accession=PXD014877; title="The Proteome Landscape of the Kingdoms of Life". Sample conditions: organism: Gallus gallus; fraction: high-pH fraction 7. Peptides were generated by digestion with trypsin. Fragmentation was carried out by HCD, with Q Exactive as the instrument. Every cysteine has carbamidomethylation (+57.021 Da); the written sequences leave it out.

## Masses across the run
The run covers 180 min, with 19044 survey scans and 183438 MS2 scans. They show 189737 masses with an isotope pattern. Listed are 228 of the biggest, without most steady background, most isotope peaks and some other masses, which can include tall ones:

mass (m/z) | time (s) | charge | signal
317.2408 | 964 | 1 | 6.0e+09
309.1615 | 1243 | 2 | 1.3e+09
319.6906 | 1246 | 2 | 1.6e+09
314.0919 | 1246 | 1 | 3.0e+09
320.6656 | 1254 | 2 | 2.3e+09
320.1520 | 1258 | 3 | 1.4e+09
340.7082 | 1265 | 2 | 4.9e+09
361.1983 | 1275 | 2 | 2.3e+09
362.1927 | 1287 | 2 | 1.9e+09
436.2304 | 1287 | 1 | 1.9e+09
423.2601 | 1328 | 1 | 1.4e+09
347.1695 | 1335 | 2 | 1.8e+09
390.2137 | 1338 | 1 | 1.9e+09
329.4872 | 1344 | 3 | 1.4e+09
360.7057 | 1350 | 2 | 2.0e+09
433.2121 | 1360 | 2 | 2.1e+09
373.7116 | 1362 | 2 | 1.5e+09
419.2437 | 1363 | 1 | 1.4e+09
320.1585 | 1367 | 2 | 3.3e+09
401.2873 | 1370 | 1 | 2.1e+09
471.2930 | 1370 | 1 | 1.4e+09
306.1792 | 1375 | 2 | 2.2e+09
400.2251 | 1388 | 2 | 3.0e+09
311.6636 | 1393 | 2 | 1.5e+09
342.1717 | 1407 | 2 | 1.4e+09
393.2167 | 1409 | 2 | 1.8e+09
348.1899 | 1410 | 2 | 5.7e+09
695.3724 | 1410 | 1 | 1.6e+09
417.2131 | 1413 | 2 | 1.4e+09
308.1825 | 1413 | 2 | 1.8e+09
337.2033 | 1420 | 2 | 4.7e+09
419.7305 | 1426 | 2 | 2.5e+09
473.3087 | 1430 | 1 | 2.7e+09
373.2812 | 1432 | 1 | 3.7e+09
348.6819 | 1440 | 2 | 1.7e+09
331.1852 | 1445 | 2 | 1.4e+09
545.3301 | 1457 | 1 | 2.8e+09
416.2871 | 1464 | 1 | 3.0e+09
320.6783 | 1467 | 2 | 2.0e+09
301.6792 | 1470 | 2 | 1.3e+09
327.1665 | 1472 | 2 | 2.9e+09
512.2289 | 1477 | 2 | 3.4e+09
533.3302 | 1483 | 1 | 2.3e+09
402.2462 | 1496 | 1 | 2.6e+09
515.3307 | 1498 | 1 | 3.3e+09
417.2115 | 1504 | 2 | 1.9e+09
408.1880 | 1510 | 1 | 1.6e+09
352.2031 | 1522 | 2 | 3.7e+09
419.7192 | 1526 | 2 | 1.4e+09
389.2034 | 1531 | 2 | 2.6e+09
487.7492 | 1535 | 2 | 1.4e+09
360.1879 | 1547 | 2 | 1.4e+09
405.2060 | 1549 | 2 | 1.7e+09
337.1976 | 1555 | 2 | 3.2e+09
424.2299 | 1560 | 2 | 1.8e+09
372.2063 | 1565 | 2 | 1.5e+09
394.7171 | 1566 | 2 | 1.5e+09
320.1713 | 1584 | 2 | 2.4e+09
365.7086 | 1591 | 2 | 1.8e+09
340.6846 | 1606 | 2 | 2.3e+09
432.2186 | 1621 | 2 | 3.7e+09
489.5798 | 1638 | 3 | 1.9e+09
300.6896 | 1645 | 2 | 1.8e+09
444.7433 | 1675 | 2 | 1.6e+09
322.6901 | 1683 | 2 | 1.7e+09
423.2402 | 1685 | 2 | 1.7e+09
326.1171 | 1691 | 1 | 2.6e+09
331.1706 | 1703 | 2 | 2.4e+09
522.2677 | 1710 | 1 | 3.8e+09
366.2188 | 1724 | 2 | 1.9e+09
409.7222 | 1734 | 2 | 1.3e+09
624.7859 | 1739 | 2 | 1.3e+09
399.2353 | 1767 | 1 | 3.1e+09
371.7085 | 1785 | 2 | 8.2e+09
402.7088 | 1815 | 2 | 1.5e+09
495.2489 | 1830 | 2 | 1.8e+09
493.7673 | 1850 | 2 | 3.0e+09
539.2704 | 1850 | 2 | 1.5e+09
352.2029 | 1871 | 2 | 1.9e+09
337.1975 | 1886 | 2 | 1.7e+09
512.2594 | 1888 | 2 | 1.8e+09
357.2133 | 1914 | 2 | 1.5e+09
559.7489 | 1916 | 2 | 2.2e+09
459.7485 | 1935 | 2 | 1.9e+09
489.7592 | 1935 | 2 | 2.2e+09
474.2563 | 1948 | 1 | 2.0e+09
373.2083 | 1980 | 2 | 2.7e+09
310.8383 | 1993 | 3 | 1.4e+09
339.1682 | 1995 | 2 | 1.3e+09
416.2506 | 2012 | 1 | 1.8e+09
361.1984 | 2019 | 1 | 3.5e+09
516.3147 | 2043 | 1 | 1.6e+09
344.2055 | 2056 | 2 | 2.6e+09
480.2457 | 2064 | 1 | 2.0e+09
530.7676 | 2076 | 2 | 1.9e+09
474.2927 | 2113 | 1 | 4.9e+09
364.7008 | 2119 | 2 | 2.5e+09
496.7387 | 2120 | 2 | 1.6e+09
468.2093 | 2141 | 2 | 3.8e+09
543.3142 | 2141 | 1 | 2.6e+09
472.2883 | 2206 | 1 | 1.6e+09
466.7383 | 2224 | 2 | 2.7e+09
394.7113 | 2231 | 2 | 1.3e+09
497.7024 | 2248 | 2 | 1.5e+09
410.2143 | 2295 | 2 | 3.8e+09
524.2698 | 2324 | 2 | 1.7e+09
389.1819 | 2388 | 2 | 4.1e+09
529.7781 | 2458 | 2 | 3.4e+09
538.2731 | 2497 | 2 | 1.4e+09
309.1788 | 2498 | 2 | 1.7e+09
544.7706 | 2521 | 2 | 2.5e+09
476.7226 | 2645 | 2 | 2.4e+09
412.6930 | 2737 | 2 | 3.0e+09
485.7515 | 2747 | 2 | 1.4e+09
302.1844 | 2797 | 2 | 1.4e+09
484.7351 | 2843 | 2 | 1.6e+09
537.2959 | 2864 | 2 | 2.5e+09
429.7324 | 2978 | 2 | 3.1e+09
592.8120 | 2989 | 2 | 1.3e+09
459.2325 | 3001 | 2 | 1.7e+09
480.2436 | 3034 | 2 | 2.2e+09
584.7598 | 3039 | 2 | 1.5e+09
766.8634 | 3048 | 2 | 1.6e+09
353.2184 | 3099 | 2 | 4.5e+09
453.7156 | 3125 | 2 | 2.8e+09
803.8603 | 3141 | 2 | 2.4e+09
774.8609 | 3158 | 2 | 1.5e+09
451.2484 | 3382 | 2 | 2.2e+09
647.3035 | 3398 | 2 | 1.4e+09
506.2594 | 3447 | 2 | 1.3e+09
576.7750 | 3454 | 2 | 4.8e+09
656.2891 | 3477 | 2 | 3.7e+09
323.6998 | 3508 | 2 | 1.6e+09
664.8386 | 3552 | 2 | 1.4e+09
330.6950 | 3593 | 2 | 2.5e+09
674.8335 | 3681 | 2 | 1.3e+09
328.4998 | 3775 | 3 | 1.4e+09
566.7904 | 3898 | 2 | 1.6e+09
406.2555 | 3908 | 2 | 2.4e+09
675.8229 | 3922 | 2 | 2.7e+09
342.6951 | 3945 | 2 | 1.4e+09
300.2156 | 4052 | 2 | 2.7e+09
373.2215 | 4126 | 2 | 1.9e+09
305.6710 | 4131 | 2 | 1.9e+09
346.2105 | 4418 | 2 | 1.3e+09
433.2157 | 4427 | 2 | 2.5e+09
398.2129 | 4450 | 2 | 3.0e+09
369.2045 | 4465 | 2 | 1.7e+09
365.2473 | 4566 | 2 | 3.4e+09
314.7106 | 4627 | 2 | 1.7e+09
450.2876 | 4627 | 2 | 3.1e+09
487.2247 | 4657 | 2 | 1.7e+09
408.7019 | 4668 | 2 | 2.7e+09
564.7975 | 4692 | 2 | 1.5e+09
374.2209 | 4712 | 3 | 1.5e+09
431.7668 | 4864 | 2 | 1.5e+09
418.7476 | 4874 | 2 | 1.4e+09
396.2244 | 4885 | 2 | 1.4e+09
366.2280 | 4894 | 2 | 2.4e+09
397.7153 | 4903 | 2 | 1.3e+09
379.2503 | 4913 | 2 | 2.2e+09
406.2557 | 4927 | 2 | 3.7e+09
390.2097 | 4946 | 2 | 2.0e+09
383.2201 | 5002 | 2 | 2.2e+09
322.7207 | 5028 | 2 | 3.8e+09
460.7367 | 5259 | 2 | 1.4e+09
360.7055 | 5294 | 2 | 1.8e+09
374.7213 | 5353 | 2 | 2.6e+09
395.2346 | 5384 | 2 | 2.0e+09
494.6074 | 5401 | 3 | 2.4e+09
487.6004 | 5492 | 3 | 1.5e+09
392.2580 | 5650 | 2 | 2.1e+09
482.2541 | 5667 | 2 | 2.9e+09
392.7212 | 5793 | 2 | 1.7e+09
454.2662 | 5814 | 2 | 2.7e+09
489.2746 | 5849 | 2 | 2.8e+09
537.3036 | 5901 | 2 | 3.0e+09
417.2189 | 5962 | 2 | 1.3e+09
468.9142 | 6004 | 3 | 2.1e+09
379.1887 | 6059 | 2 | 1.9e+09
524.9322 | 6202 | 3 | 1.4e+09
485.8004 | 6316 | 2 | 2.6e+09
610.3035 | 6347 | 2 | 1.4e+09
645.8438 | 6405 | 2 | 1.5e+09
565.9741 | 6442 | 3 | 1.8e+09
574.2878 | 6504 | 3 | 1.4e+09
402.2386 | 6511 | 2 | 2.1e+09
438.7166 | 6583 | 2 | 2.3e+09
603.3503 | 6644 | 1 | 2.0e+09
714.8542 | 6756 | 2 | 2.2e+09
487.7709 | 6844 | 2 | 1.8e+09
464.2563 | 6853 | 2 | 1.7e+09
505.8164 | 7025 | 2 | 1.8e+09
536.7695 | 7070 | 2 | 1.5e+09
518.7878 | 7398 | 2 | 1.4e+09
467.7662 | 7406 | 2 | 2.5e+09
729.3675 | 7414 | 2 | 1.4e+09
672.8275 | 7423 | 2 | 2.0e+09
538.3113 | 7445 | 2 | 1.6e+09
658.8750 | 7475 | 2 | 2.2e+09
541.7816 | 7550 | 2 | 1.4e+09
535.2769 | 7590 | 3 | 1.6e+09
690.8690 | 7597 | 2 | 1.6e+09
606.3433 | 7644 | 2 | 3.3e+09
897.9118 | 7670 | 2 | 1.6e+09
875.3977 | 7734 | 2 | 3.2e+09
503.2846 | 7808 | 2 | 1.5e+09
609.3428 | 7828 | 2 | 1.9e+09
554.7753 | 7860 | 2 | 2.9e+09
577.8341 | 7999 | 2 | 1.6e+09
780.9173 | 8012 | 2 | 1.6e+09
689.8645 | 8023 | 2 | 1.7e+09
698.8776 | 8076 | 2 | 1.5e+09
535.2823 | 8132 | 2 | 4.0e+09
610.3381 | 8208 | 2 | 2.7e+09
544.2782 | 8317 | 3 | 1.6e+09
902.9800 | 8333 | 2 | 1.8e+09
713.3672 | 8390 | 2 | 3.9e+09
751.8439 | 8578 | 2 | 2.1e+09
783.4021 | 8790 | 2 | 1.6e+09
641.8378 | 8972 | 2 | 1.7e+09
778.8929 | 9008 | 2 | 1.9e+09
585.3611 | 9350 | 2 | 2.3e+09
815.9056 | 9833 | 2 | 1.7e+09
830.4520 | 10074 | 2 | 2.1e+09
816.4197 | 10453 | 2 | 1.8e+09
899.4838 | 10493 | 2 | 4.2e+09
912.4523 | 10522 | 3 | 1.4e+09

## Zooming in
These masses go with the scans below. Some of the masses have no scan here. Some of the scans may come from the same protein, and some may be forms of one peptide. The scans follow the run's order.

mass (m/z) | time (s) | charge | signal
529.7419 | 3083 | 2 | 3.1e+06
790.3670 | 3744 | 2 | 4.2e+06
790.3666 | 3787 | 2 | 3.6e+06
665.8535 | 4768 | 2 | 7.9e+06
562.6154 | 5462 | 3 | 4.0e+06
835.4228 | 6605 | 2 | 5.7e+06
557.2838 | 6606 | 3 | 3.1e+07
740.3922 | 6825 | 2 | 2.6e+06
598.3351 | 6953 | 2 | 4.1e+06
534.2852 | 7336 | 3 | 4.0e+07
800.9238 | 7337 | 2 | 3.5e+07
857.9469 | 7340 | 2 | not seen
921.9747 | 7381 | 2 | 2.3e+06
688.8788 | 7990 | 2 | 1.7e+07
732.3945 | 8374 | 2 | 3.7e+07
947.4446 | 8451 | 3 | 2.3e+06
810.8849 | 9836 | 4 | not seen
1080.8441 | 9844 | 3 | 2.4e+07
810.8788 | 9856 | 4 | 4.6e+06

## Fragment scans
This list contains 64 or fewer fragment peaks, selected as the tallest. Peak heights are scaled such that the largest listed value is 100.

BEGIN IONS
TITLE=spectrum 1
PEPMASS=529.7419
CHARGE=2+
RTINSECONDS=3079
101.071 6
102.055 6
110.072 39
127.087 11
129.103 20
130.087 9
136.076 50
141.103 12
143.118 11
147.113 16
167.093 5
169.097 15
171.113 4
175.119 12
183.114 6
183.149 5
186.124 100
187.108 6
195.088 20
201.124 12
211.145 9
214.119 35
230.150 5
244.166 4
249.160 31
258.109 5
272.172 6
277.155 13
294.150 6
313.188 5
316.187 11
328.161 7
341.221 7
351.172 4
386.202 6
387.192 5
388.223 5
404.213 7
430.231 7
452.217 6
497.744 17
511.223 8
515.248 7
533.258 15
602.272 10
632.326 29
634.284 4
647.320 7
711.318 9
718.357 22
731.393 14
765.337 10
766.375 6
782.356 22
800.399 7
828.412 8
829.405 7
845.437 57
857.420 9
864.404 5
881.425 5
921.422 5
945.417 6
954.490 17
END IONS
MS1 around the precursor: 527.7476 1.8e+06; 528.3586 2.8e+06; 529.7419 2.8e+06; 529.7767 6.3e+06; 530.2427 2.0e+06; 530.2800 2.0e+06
Leading candidate: HGPFYYM(ox)K, probability 0.99
From: Zinc finger MYND-type containing 8 (ZMYND8, A0A8V1A2C7)
Explained peaks: 147.113 = y1, 294.150 = y2, 864.404 = y6, 921.422 = y7, 195.088 = b2, 602.272 = b5, 765.337 = b6, 129.103 = y1-H2O, 130.087 = y1-NH3, 230.150 = y2-CH4SO, 800.399 = y6-CH4SO, 857.420 = y7-CH4SO, 167.093 = a2, 497.744 = prec-CH4SO^2+, 110.072 = imm. H, 136.076 = imm. Y
Probably mixed in: NVNVVEQEK, 2+, precursor 529.78. Ions: 214.119 = b2, 328.161 = b3, 404.213 = y3, 533.258 = y4, 632.326 = y5, 731.393 = y6, 845.437 = y7

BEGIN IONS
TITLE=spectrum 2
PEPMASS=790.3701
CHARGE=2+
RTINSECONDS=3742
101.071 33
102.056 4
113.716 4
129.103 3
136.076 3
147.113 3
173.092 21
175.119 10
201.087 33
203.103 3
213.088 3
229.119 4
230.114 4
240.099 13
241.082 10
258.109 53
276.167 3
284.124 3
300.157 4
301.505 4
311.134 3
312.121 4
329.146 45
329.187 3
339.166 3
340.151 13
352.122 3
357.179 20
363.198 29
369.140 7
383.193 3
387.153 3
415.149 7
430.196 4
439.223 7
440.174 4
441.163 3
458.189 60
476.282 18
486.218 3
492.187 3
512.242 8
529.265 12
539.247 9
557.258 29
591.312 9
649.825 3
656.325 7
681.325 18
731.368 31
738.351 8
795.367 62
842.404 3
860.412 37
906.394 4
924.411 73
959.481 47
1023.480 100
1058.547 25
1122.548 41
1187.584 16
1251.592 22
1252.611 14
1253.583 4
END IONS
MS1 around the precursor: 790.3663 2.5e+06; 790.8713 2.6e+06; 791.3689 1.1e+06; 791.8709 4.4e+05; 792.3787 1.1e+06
Leading candidate: AEQEVVEGM(ox)DISTR, probability 0.99
From: Zinc finger MYND-type containing 8 (ZMYND8, A0A8V1A2C7)
Explained peaks: 175.119 = y1, 276.167 = y2, 363.198 = y3, 476.282 = y4, 591.312 = y5, 738.351 = y6, 795.367 = y7, 924.411 = y8, 1023.480 = y9, 512.242 = y9^2+, 1122.548 = y10, 1251.592 = y11, 201.087 = b2, 329.146 = b3, 458.189 = b4, 557.258 = b5, 656.325 = b6, 731.368 = y7-CH4SO, 860.412 = y8-CH4SO, 906.394 = y8-H2O, 959.481 = y9-CH4SO, 1058.547 = y10-CH4SO, 681.325 = y12-H2O^2+, 311.134 = b3-H2O, 312.121 = b3-NH3, 440.174 = b4-H2O, 441.163 = b4-NH3, 539.247 = b5-H2O, 173.092 = a2, 430.196 = a4, 529.265 = a5, 229.119 = internal EV, 230.114 = internal EQ-CO, 240.099 = internal EQ-H2O, 258.109 = internal EQ, 339.166 = internal QEV-H2O, 357.179 = internal QEV, 369.140 = internal EQE-H2O, 387.153 = internal EQE, 486.218 = internal EQEV, 101.071 = imm. Q, 102.056 = imm. E

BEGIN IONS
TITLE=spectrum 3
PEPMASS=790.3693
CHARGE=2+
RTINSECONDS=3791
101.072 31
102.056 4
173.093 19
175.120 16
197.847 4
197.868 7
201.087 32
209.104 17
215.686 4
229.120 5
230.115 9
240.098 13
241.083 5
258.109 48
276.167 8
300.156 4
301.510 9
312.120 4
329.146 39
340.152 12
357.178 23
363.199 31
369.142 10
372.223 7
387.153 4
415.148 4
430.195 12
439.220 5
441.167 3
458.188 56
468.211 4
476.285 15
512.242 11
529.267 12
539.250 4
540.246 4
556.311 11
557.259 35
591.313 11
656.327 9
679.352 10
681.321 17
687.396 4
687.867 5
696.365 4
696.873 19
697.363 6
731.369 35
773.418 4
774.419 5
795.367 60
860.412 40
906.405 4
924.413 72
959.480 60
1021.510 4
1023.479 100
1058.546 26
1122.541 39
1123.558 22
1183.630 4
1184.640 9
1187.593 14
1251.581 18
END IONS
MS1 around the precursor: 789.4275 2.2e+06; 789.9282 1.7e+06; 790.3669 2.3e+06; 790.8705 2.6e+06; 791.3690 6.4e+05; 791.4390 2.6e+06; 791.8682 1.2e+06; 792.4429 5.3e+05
Same precursor as scan 2. Recurring here: scan 2's y4, y5, y7, y8, y9, y9^2+, y10 and y11.
Leading candidate: AEQEVVEGM(ox)DISTR, probability 0.99
From: Zinc finger MYND-type containing 8 (ZMYND8, A0A8V1A2C7)
Explained peaks: 175.120 = y1, 276.167 = y2, 363.199 = y3, 476.285 = y4, 591.313 = y5, 795.367 = y7, 924.413 = y8, 1023.479 = y9, 512.242 = y9^2+, 1122.541 = y10, 1251.581 = y11, 201.087 = b2, 329.146 = b3, 458.188 = b4, 557.259 = b5, 656.327 = b6, 731.369 = y7-CH4SO, 860.412 = y8-CH4SO, 906.405 = y8-H2O, 959.480 = y9-CH4SO, 1058.546 = y10-CH4SO, 1187.593 = y11-CH4SO, 681.321 = y12-H2O^2+, 312.120 = b3-NH3, 441.167 = b4-NH3, 539.250 = b5-H2O, 173.093 = a2, 430.195 = a4, 229.120 = internal EV, 230.115 = internal EQ-CO, 240.098 = internal EQ-H2O, 258.109 = internal EQ, 357.178 = internal QEV, 369.142 = internal EQE-H2O, 387.153 = internal EQE, 101.072 = imm. Q, 102.056 = imm. E

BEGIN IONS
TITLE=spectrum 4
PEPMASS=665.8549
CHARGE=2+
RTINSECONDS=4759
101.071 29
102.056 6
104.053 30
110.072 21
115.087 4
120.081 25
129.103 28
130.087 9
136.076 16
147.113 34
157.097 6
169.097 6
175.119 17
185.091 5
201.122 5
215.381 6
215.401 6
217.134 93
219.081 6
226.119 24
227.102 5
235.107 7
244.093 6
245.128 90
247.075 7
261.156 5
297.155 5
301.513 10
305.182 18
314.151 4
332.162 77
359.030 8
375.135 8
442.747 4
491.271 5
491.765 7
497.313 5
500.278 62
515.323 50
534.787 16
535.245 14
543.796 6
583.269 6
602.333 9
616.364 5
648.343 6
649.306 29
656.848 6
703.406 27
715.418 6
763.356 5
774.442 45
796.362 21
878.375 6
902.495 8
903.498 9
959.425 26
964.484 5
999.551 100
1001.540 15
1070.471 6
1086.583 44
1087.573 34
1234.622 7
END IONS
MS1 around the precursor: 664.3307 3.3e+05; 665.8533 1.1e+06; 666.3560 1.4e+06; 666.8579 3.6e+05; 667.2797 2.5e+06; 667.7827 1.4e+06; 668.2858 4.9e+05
Leading candidate: PFSPQASTPISAK, probability 0.99
From: Zinc finger MYND-type containing 8 (ZMYND8, A0A8V1A2C7)
Explained peaks: 147.113 = y1, 305.182 = y3, 515.323 = y5, 616.364 = y6, 703.406 = y7, 774.442 = y8, 902.495 = y9, 999.551 = y10, 500.278 = y10^2+, 1086.583 = y11, 543.796 = y11^2+, 245.128 = b2, 332.162 = b3, 129.103 = y1-H2O, 130.087 = y1-NH3, 201.122 = y2-NH3, 497.313 = y5-H2O, 442.747 = y9-H2O^2+, 491.271 = y10-H2O^2+, 491.765 = y10-NH3^2+, 534.787 = y11-H2O^2+, 314.151 = b3-H2O, 217.134 = a2, 656.848 = prec-H2O^2+, 157.097 = internal SP-CO, 185.091 = internal SP, 226.119 = internal PQ, 235.107 = internal FS, 297.155 = internal PQA, 101.071 = imm. Q, 120.081 = imm. F, 903.498 = y9 isotope

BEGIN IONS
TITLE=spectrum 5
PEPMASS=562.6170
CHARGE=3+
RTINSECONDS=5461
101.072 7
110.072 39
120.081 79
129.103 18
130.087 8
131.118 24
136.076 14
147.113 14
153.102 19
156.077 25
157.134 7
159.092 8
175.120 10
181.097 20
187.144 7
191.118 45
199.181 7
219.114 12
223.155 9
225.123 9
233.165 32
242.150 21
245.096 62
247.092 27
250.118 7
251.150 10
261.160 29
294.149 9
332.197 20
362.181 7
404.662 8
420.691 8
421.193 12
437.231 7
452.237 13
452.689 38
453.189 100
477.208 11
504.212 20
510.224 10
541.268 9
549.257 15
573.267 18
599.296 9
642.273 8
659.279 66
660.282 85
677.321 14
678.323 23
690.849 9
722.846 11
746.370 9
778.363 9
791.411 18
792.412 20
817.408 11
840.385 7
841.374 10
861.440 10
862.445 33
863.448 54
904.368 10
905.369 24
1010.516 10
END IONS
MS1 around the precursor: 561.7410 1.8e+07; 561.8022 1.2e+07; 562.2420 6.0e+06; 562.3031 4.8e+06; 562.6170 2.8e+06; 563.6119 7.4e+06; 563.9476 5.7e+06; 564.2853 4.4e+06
Leading candidate: LQWLHQQELSEM(ox)K, probability 0.90
From: Zinc finger MYND-type containing 8 (ZMYND8, A0A8V1A2C7)
Explained peaks: 147.113 = y1, 294.149 = y2, 510.224 = y4, 573.267 = y9^2+, 722.846 = y11^2+, 242.150 = b2, 129.103 = y1-H2O, 130.087 = y1-NH3, 541.268 = y9-CH4SO^2+, 690.849 = y11-CH4SO^2+, 778.363 = y12-NH3^2+, 225.123 = b2-NH3, 101.072 = imm. Q, 110.072 = imm. H, 159.092 = imm. W

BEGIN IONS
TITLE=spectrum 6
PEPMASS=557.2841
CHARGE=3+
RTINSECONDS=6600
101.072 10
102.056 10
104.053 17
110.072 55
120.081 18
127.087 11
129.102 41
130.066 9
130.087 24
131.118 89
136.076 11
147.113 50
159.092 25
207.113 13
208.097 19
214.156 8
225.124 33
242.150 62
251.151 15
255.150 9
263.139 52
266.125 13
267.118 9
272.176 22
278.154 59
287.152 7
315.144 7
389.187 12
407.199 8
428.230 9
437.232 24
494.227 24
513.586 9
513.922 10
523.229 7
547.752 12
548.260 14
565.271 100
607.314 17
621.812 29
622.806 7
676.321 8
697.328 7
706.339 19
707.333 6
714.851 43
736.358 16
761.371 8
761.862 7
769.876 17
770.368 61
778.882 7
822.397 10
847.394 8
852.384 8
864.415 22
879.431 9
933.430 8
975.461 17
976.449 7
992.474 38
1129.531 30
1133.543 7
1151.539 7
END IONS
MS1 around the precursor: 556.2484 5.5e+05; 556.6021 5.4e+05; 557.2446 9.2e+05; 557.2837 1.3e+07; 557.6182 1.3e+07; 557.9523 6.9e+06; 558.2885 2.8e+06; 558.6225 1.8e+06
Against scan 5, this peptide measures about 16.00 Da lighter. Shared peaks include scan 5's b2 and y1. Shifted by that mass, divided by the ion's charge: that scan's y2 to 278.154, y4 to 494.227, y9^2+ to 565.271, y11^2+ to 714.851.
Leading candidate: LQWLHQQELSEMK, probability 0.99
From: Zinc finger MYND-type containing 8 (ZMYND8, A0A8V1A2C7)
Explained peaks: 147.113 = y1, 278.154 = y2, 407.199 = y3, 494.227 = y4, 607.314 = y5, 736.358 = y6, 864.415 = y7, 992.474 = y8, 1129.531 = y9, 565.271 = y9^2+, 621.812 = y10^2+, 714.851 = y11^2+, 778.882 = y12^2+, 242.150 = b2, 428.230 = b3, 129.102 = y1-H2O, 130.087 = y1-NH3, 389.187 = y3-H2O, 847.394 = y7-NH3, 706.339 = y11-NH3^2+, 769.876 = y12-H2O^2+, 770.368 = y12-NH3^2+, 225.124 = b2-NH3, 214.156 = a2, 251.151 = internal LH, 266.125 = internal HQ, 287.152 = internal QW-CO, 315.144 = internal QW, 437.232 = internal WLH, 523.229 = internal HQQE, 101.072 = imm. Q, 102.056 = imm. E, 104.053 = imm. M, 110.072 = imm. H, 159.092 = imm. W

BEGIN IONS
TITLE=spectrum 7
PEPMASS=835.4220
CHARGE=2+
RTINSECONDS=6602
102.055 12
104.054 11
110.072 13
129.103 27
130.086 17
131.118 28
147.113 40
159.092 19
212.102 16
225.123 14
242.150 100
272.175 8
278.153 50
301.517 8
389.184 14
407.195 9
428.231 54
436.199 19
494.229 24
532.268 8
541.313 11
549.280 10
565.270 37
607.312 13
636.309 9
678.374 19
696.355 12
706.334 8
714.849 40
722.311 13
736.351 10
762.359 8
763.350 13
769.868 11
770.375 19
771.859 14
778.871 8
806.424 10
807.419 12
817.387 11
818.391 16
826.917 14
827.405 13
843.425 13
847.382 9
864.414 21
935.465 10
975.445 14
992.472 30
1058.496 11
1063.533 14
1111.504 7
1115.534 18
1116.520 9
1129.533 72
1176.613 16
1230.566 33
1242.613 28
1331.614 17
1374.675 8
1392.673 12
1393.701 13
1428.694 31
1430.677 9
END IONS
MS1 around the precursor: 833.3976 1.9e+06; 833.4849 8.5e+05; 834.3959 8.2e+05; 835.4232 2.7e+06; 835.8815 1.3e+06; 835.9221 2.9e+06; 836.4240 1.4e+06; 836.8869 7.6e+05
Same neutral mass as scan 6, in a different charge state and at about the same time. Recurring here: scan 6's y5, y6, y7, y8, y9, y9^2+, y11^2+ and y12^2+.
Leading candidate: LQWLHQQELSEMK, probability 0.99
From: Zinc finger MYND-type containing 8 (ZMYND8, A0A8V1A2C7)
Explained peaks: 147.113 = y1, 278.153 = y2, 407.195 = y3, 494.229 = y4, 607.312 = y5, 736.351 = y6, 864.414 = y7, 992.472 = y8, 1129.533 = y9, 565.270 = y9^2+, 1242.613 = y10, 1428.694 = y11, 714.849 = y11^2+, 778.871 = y12^2+, 242.150 = b2, 428.231 = b3, 541.313 = b4, 678.374 = b5, 806.424 = b6, 1063.533 = b8, 532.268 = b8^2+, 1176.613 = b9, 1392.673 = b11, 762.359 = b12^2+, 129.103 = y1-H2O, 130.086 = y1-NH3, 389.184 = y3-H2O, 847.382 = y7-NH3, 975.445 = y8-NH3, 1111.504 = y9-H2O, 706.334 = y11-NH3^2+, 769.868 = y12-H2O^2+, 770.375 = y12-NH3^2+, 225.123 = b2-NH3, 1374.675 = b11-H2O, 826.917 = prec-NH3^2+, 102.055 = imm. E, 104.054 = imm. M, 110.072 = imm. H, 159.092 = imm. W

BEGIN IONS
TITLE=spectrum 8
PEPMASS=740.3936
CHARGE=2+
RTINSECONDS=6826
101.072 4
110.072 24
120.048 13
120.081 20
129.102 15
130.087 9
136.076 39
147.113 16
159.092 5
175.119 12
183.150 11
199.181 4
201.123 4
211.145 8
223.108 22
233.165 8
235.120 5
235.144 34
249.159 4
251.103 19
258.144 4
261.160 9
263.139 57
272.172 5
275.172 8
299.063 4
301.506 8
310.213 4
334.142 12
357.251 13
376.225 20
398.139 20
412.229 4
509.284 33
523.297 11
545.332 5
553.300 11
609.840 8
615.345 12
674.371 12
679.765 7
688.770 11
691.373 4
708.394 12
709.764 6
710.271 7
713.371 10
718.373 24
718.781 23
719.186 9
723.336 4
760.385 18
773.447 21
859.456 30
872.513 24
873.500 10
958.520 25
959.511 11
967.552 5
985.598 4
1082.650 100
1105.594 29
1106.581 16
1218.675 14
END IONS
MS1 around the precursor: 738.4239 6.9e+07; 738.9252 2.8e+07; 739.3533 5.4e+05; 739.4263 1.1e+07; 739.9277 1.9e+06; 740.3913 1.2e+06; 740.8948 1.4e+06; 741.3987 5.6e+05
Leading candidate: SYM(ox)PIVVESTPLK, probability 0.99
From: Cytochrome c oxidase subunit 2 (MT-CO2, P18944)
Explained peaks: 147.113 = y1, 357.251 = y3, 545.332 = y5, 674.371 = y6, 773.447 = y7, 872.513 = y8, 985.598 = y9, 1082.650 = y10, 615.345 = y11^2+, 251.103 = b2, 398.139 = b3, 129.102 = y1-H2O, 130.087 = y1-NH3, 334.142 = b3-CH4SO, 223.108 = a2, 708.394 = prec-CH4SO^2+, 310.213 = internal PIV, 136.076 = imm. Y

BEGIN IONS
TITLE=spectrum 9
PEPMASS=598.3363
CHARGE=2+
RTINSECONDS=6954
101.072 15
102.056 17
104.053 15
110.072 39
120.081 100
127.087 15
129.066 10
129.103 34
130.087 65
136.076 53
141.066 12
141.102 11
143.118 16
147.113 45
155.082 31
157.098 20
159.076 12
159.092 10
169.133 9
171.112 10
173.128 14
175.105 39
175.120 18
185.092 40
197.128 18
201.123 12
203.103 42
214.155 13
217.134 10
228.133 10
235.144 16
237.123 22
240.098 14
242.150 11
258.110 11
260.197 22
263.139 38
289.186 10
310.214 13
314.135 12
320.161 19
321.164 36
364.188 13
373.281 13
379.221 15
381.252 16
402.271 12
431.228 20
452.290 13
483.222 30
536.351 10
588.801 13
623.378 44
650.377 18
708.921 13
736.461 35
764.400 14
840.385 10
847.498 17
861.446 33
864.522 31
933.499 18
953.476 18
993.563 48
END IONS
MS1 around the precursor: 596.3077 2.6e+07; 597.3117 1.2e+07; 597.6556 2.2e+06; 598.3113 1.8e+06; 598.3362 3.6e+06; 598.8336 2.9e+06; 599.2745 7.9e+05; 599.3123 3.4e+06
Leading candidate: TTEQLSYLLK, probability 0.90
From: Zinc finger MYND-type containing 8 (ZMYND8, A0A8V1A2C7)
Explained peaks: 147.113 = y1, 260.197 = y2, 373.281 = y3, 536.351 = y4, 623.378 = y5, 736.461 = y6, 864.522 = y7, 993.563 = y8, 203.103 = b2, 129.103 = y1-H2O, 130.087 = y1-NH3, 847.498 = y7-NH3, 185.092 = b2-H2O, 314.135 = b3-H2O, 175.105 = a2, 364.188 = internal LSY, 101.072 = imm. Q, 102.056 = imm. E, 136.076 = imm. Y

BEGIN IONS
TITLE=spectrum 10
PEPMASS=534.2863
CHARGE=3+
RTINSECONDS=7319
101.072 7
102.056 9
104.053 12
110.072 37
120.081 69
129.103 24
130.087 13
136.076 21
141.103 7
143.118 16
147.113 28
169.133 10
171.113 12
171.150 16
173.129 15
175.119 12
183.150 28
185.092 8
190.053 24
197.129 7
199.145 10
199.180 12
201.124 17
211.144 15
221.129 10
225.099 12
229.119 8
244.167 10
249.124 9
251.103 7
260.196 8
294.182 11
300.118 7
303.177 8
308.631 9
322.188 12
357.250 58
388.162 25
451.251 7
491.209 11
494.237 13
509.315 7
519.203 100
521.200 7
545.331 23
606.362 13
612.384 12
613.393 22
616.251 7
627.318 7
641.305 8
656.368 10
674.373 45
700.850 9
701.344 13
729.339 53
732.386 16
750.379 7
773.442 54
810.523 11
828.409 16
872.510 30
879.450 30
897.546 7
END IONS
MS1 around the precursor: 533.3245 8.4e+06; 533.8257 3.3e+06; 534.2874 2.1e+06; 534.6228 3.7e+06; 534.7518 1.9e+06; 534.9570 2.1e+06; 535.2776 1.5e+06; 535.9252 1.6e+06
Relative to scan 8, this peptide measures about 121.06 Da heavier. Recurring here: scan 8's y1, y3, y5, y6, y7 and y8. Moved by the same mass: scan 8's b3 to 519.203 (b4 here).
Leading candidate: HSYMPIVVESTPLK, probability 0.99
From: Cytochrome c oxidase subunit 2 (MT-CO2, P18944)
Explained peaks: 147.113 = y1, 260.196 = y2, 357.250 = y3, 545.331 = y5, 674.373 = y6, 773.442 = y7, 872.510 = y8, 225.099 = b2, 388.162 = b3, 519.203 = b4, 616.251 = b5, 308.631 = b5^2+, 729.339 = b6, 828.409 = b7, 129.103 = y1-H2O, 130.087 = y1-NH3, 656.368 = y6-H2O, 491.209 = a4, 701.344 = a6, 171.150 = internal VV-CO, 183.150 = internal PI-CO, 199.145 = internal VV, 201.124 = internal VE-CO, 211.144 = internal PI, 229.119 = internal VE, 251.103 = internal SY, 102.056 = imm. E, 104.053 = imm. M, 110.072 = imm. H, 136.076 = imm. Y

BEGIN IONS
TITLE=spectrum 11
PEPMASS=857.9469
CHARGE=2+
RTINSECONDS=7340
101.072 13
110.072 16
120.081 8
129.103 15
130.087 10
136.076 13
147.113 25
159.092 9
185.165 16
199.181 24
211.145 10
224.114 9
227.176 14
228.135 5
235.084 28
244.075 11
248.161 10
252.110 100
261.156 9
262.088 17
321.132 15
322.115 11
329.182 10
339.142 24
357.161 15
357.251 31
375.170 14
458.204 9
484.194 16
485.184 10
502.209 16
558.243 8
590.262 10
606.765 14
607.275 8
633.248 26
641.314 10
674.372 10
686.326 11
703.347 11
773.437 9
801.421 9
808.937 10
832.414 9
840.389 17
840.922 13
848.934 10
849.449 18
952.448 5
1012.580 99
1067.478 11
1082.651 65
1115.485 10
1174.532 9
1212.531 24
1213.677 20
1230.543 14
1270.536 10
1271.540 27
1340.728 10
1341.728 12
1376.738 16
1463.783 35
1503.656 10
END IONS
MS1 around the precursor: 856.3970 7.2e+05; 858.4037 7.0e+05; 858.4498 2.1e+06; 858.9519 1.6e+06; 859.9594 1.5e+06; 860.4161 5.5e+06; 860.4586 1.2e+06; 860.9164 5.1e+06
Against scan 10, this peptide measures about 114.04 Da heavier. Recurring here: that scan's y1, y3, y6 and y7. Shifted by that mass: scan 10's b2 to 339.142 (b3 here), b3 to 502.209 (b4 here), b4 to 633.248 (b5 here).
Leading candidate: NHSYMPIVVESTPLK, probability 0.99
From: Cytochrome c oxidase subunit 2 (MT-CO2, P18944)
Explained peaks: 147.113 = y1, 357.251 = y3, 674.372 = y6, 773.437 = y7, 1082.651 = y10, 1213.677 = y11, 1376.738 = y12, 1463.783 = y13, 252.110 = b2, 339.142 = b3, 502.209 = b4, 633.248 = b5, 129.103 = y1-H2O, 130.087 = y1-NH3, 235.084 = b2-NH3, 321.132 = b3-H2O, 322.115 = b3-NH3, 484.194 = b4-H2O, 485.184 = b4-NH3, 224.114 = a2, 848.934 = prec-H2O^2+, 849.449 = prec-NH3^2+, 211.145 = internal PI, 110.072 = imm. H, 136.076 = imm. Y

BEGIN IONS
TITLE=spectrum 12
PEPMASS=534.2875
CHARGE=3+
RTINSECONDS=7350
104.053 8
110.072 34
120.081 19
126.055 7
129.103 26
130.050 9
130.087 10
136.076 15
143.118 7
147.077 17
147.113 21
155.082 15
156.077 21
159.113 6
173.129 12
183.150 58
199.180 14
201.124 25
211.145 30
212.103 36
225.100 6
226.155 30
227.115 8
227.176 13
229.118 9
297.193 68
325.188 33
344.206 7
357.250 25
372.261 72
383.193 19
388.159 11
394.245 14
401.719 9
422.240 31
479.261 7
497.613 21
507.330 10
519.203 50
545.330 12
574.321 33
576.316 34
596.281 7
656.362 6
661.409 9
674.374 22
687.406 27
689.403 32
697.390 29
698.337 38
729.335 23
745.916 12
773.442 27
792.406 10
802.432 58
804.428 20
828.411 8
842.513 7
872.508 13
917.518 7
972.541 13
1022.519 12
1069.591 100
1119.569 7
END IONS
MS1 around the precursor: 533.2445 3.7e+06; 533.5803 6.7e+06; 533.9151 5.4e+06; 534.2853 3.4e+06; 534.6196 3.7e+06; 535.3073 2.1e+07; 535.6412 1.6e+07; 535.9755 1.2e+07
The same precursor as scan 10. Shared peaks include scan 10's b6, b7, y1, y3, y5, y6, y7 and y8.
Leading candidate: HSYMPIVVESTPLK, probability 0.99
From: Cytochrome c oxidase subunit 2 (MT-CO2, P18944)
Explained peaks: 147.113 = y1, 357.250 = y3, 545.330 = y5, 674.374 = y6, 773.442 = y7, 872.508 = y8, 225.100 = b2, 388.159 = b3, 519.203 = b4, 729.335 = b6, 828.411 = b7, 129.103 = y1-H2O, 130.087 = y1-NH3, 656.362 = y6-H2O, 104.053 = imm. M, 110.072 = imm. H, 136.076 = imm. Y

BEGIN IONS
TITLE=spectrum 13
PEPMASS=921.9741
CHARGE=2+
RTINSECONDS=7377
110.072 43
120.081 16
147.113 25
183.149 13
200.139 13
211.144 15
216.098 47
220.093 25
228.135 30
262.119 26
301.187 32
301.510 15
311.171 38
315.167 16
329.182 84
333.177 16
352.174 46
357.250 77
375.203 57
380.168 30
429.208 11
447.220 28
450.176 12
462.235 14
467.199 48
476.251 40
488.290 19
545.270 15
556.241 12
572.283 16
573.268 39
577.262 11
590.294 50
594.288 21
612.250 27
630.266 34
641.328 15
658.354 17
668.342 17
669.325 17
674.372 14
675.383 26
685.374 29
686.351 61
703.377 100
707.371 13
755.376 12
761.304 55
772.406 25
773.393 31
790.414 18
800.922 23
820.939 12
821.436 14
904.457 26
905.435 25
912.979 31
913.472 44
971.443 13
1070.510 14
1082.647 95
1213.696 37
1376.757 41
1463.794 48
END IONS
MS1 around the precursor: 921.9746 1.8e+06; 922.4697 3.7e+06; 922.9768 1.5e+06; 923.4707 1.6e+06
Relative to scan 11, this peptide measures about 128.05 Da heavier. Shared peaks include that scan's y1, y3, y6, y10, y11, y12 and y13. Moved by the same mass: that scan's b2 to 380.168 (b4 here), b3 to 467.199 (b5 here), b4 to 630.266 (b6 here), b5 to 761.304 (b7 here).
Leading candidate: GANHSYMPIVVESTPLK, probability 0.99
From: Cytochrome c oxidase subunit 2 (MT-CO2, P18944)
Explained peaks: 147.113 = y1, 357.250 = y3, 674.372 = y6, 1082.647 = y10, 1213.696 = y11, 1376.757 = y12, 1463.794 = y13, 800.922 = y14^2+, 380.168 = b4, 467.199 = b5, 630.266 = b6, 761.304 = b7, 971.443 = b9, 1070.510 = b10, 450.176 = b5-NH3, 612.250 = b6-H2O, 352.174 = a4, 912.979 = prec-H2O^2+, 913.472 = prec-NH3^2+, 110.072 = imm. H

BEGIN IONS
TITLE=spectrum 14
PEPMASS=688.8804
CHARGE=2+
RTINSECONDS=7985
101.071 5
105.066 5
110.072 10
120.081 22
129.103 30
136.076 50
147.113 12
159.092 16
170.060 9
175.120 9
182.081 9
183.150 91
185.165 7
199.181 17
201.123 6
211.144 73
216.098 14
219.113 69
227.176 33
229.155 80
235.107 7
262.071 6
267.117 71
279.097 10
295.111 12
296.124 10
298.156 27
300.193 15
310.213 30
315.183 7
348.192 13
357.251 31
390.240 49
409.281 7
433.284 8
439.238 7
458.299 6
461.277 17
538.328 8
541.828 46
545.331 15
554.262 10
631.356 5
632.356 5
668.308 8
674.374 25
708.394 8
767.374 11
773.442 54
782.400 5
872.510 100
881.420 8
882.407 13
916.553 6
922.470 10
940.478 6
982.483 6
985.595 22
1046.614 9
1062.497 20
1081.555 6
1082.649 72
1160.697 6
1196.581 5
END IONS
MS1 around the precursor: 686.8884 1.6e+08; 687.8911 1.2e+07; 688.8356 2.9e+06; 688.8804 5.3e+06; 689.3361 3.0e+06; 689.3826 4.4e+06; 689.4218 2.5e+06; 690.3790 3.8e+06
Compared with scan 10, the neutral mass is about 224.09 Da lighter. The peaks in common include scan 10's y1, y3, y5, y6, y7 and y8. Shifted by that mass: scan 10's b4 to 295.111 (b2 here).
Leading candidate: YMPIVVESTPLK, probability 0.99
From: Cytochrome c oxidase subunit 2 (MT-CO2, P18944)
Explained peaks: 147.113 = y1, 357.251 = y3, 458.299 = y4, 545.331 = y5, 674.374 = y6, 773.442 = y7, 872.510 = y8, 985.595 = y9, 1082.649 = y10, 541.828 = y10^2+, 295.111 = b2, 129.103 = y1-H2O, 267.117 = a2, 310.213 = internal PIV, 409.281 = internal PIVV, 538.328 = internal PIVVE, 136.076 = imm. Y

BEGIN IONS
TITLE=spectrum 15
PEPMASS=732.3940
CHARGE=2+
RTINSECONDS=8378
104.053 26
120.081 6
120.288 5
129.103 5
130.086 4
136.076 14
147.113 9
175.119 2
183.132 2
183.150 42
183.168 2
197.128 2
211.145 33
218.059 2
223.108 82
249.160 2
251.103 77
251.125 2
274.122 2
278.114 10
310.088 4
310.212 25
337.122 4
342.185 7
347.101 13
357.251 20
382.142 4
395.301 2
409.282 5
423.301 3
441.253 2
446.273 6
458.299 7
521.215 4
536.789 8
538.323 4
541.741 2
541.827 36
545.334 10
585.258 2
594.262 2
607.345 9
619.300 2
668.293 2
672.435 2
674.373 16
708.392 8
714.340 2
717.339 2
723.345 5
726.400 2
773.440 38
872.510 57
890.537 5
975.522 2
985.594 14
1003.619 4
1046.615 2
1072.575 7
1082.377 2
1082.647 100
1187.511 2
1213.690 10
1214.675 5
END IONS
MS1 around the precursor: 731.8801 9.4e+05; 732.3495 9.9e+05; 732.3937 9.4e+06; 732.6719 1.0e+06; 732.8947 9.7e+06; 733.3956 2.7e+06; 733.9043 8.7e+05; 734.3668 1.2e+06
Compared with scan 8, this peptide measures about 16.00 Da lighter. Recurring here: that scan's y1, y3, y5, y6, y7, y8, y9 and y10. Moved by the same mass, divided by the ion's charge: scan 8's b3 to 382.142, y11^2+ to 607.345.
Leading candidate: SYMPIVVESTPLK, probability 0.99
From: Cytochrome c oxidase subunit 2 (MT-CO2, P18944)
Explained peaks: 147.113 = y1, 357.251 = y3, 458.299 = y4, 545.334 = y5, 674.373 = y6, 773.440 = y7, 872.510 = y8, 985.594 = y9, 1082.647 = y10, 541.827 = y10^2+, 1213.690 = y11, 607.345 = y11^2+, 251.103 = b2, 382.142 = b3, 129.103 = y1-H2O, 130.086 = y1-NH3, 223.108 = a2, 183.150 = internal PI-CO, 211.145 = internal PI, 310.212 = internal PIV, 342.185 = internal MPI, 409.282 = internal PIVV, 441.253 = internal MPIV, 538.323 = internal PIVVE, 104.053 = imm. M, 136.076 = imm. Y

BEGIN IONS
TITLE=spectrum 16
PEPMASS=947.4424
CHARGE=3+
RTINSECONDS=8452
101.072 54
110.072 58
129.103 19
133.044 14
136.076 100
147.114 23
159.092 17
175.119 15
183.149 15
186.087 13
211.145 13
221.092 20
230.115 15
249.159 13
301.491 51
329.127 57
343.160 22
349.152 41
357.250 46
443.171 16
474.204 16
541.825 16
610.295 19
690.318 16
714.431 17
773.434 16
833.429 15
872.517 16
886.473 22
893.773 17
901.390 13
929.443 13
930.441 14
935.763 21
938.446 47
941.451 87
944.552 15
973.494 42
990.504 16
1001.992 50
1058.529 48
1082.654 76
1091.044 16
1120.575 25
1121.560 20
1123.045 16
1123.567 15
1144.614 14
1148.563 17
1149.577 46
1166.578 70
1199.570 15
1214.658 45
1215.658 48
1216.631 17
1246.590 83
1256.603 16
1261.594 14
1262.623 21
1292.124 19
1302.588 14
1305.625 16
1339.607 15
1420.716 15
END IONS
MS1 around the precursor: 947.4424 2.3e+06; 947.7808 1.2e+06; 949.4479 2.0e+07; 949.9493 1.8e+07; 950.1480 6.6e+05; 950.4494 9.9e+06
Compared with scan 13, this peptide measures about 997.37 Da heavier. Recurring here: that scan's y1, y3 and y10.
Leading candidate: YGQCSEICGANHSYMPIVVESTPLK, probability 0.90
From: Cytochrome c oxidase subunit 2 (MT-CO2, P18944)
Explained peaks: 147.114 = y1, 357.250 = y3, 773.434 = y7, 872.517 = y8, 1082.654 = y10, 541.825 = y10^2+, 1001.992 = y18^2+, 1058.529 = y19^2+, 1123.045 = y20^2+, 1166.578 = y21^2+, 1246.590 = y22^2+, 221.092 = b2, 349.152 = b3, 129.103 = y1-H2O, 941.451 = prec-H2O^3+, 183.149 = internal PI-CO, 186.087 = internal GQ, 211.145 = internal PI, 101.072 = imm. Q, 110.072 = imm. H, 133.044 = imm. C(cam), 136.076 = imm. Y

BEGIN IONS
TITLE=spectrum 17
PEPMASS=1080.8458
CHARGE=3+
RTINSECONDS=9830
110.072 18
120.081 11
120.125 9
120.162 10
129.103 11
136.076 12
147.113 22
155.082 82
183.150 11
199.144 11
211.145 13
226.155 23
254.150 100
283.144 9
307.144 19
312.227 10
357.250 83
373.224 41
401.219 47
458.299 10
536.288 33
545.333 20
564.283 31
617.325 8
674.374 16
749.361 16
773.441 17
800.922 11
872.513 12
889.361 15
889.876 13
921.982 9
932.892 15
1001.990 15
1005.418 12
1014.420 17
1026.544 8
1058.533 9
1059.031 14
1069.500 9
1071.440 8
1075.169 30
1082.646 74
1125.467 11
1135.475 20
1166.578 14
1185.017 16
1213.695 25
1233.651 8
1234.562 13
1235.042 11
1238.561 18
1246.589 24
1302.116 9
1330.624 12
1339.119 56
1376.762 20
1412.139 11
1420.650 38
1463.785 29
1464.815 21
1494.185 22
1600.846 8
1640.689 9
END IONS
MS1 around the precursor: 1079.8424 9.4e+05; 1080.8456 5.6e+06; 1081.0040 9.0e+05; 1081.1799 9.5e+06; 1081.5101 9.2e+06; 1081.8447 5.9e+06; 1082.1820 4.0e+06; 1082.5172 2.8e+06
Compared with scan 16, this peptide measures about 400.21 Da heavier. Shared peaks include that scan's y3, y7, y8, y10, y18^2+, y19^2+, y21^2+ and y22^2+. Moved by the same mass: scan 16's b3 to 749.361 (b7 here).
Leading candidate: PGVFYGQCSEICGANHSYMPIVVESTPLK, probability 0.99
From: Cytochrome c oxidase subunit 2 (MT-CO2, P18944)
Explained peaks: 147.113 = y1, 357.250 = y3, 458.299 = y4, 545.333 = y5, 674.374 = y6, 773.441 = y7, 872.513 = y8, 1082.646 = y10, 1213.695 = y11, 1376.762 = y12, 1463.785 = y13, 1600.846 = y14, 800.922 = y14^2+, 921.982 = y17^2+, 1001.990 = y18^2+, 1058.533 = y19^2+, 1166.578 = y21^2+, 1246.589 = y22^2+, 1339.119 = y24^2+, 1420.650 = y25^2+, 1494.185 = y26^2+, 155.082 = b2, 254.150 = b3, 401.219 = b4, 564.283 = b5, 749.361 = b7, 1125.467 = b10, 1238.561 = b11, 1640.689 = b15, 932.892 = b17^2+, 1014.420 = b18^2+, 1185.017 = b21^2+, 1234.562 = b22^2+, 129.103 = y1-H2O, 1302.116 = y23-NH3^2+, 1330.624 = y24-NH3^2+, 1412.139 = y25-NH3^2+, 1005.418 = b18-H2O^2+, 1071.440 = b19-NH3^2+, 226.155 = a3, 373.224 = a4, 536.288 = a5, 1075.169 = prec-NH3^3+, 183.150 = internal PI-CO, 199.144 = internal VV, 211.145 = internal PI, 312.227 = internal IVV, 110.072 = imm. H, 120.081 = imm. F, 136.076 = imm. Y, 1059.031 = y19^2+ isotope

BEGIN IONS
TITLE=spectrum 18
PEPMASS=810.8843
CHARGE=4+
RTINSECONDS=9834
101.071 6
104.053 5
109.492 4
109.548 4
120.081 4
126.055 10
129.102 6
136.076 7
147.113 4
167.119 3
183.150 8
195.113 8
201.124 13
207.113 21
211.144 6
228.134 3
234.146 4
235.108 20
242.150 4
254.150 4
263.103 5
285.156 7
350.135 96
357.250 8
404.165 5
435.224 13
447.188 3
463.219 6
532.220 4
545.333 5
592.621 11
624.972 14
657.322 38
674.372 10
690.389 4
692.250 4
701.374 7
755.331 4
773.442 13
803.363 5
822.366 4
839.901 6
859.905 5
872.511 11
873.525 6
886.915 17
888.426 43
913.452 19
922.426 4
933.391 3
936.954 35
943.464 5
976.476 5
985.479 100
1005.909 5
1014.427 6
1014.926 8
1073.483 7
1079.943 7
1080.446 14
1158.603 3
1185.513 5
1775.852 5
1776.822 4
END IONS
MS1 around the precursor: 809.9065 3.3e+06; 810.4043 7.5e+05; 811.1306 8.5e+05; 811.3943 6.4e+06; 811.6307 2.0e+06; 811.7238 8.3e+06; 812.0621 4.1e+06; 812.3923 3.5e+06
The same neutral mass as scan 17, at another charge and at about the same time. The peaks in common include scan 17's b3, b18^2+, y1, y3, y5, y6, y7 and y8.
Leading candidate: PGVFYGQCSEICGANHSYMPIVVESTPLK, probability 0.90
From: Cytochrome c oxidase subunit 2 (MT-CO2, P18944)
Explained peaks: 147.113 = y1, 357.250 = y3, 545.333 = y5, 674.372 = y6, 773.442 = y7, 872.511 = y8, 254.150 = b3, 1014.427 = b18^2+, 1079.943 = b19^2+, 129.102 = y1-H2O, 1005.909 = b18-NH3^2+, 101.071 = imm. Q, 104.053 = imm. M, 120.081 = imm. F, 136.076 = imm. Y, 1014.926 = b18^2+ isotope, 1080.446 = b19^2+ isotope

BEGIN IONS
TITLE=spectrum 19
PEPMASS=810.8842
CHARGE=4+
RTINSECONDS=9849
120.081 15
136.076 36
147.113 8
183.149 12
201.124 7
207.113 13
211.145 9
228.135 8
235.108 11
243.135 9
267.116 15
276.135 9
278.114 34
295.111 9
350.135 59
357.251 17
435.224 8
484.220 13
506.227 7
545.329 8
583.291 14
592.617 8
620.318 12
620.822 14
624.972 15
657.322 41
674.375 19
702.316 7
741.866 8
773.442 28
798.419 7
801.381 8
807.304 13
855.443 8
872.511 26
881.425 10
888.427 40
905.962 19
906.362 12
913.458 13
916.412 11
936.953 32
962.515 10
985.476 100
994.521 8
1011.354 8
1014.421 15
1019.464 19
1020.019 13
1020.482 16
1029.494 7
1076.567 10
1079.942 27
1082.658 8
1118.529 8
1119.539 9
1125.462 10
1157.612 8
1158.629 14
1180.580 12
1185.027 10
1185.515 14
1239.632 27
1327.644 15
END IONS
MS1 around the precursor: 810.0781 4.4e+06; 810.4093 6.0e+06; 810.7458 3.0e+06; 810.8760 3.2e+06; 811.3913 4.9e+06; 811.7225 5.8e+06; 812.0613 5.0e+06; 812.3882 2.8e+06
Same precursor as scan 18 and at about the same time. Recurring here: that scan's b18^2+, b19^2+, y1, y3, y5, y6, y7 and y8.
Leading candidate: PGVFYGQCSEICGANHSYMPIVVESTPLK, probability 0.90
From: Cytochrome c oxidase subunit 2 (MT-CO2, P18944)
Explained peaks: 147.113 = y1, 357.251 = y3, 545.329 = y5, 674.375 = y6, 773.442 = y7, 872.511 = y8, 1082.658 = y10, 1029.494 = y27^3+, 1125.462 = b10, 1014.421 = b18^2+, 1079.942 = b19^2+, 1185.027 = b21^2+, 913.458 = y17-NH3^2+, 120.081 = imm. F, 136.076 = imm. Y

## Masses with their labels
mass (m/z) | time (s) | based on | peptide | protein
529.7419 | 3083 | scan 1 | HGPFYYM(ox)K | ZMYND8
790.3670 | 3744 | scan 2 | AEQEVVEGM(ox)DISTR | ZMYND8
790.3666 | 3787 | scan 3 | AEQEVVEGM(ox)DISTR | ZMYND8
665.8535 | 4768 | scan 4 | PFSPQASTPISAK | ZMYND8
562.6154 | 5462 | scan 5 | LQWLHQQELSEM(ox)K | ZMYND8
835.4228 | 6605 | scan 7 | LQWLHQQELSEMK | ZMYND8
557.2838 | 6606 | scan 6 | LQWLHQQELSEMK | ZMYND8
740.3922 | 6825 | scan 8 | SYM(ox)PIVVESTPLK | MT-CO2
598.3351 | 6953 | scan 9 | TTEQLSYLLK | ZMYND8
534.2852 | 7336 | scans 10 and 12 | HSYMPIVVESTPLK | MT-CO2
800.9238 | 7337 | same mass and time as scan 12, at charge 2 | HSYMPIVVESTPLK | MT-CO2
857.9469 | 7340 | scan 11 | NHSYMPIVVESTPLK | MT-CO2
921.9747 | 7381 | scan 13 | GANHSYMPIVVESTPLK | MT-CO2
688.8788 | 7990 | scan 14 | YMPIVVESTPLK | MT-CO2
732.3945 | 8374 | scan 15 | SYMPIVVESTPLK | MT-CO2
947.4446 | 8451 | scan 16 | YGQCSEICGANHSYMPIVVESTPLK | MT-CO2
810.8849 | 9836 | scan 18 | PGVFYGQCSEICGANHSYMPIVVESTPLK | MT-CO2
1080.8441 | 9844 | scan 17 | PGVFYGQCSEICGANHSYMPIVVESTPLK | MT-CO2
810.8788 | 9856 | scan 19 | PGVFYGQCSEICGANHSYMPIVVESTPLK | MT-CO2

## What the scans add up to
- Scans 1, 2, 3, 4, 5, 6, 7 and 9: 5 peptides of Zinc finger MYND-type containing 8 (ZMYND8, A0A8V1A2C7). These scans cover residues 13-26, 90-97, 177-186, 518-530 and 991-1003 of its 1202 residues.
- Scans 8, 10, 11, 12, 13, 14, 15, 16, 17, 18 and 19: 7 peptides of Cytochrome c oxidase subunit 2 (MT-CO2, P18944). These scans cover residues 188-216 of its 227 residues.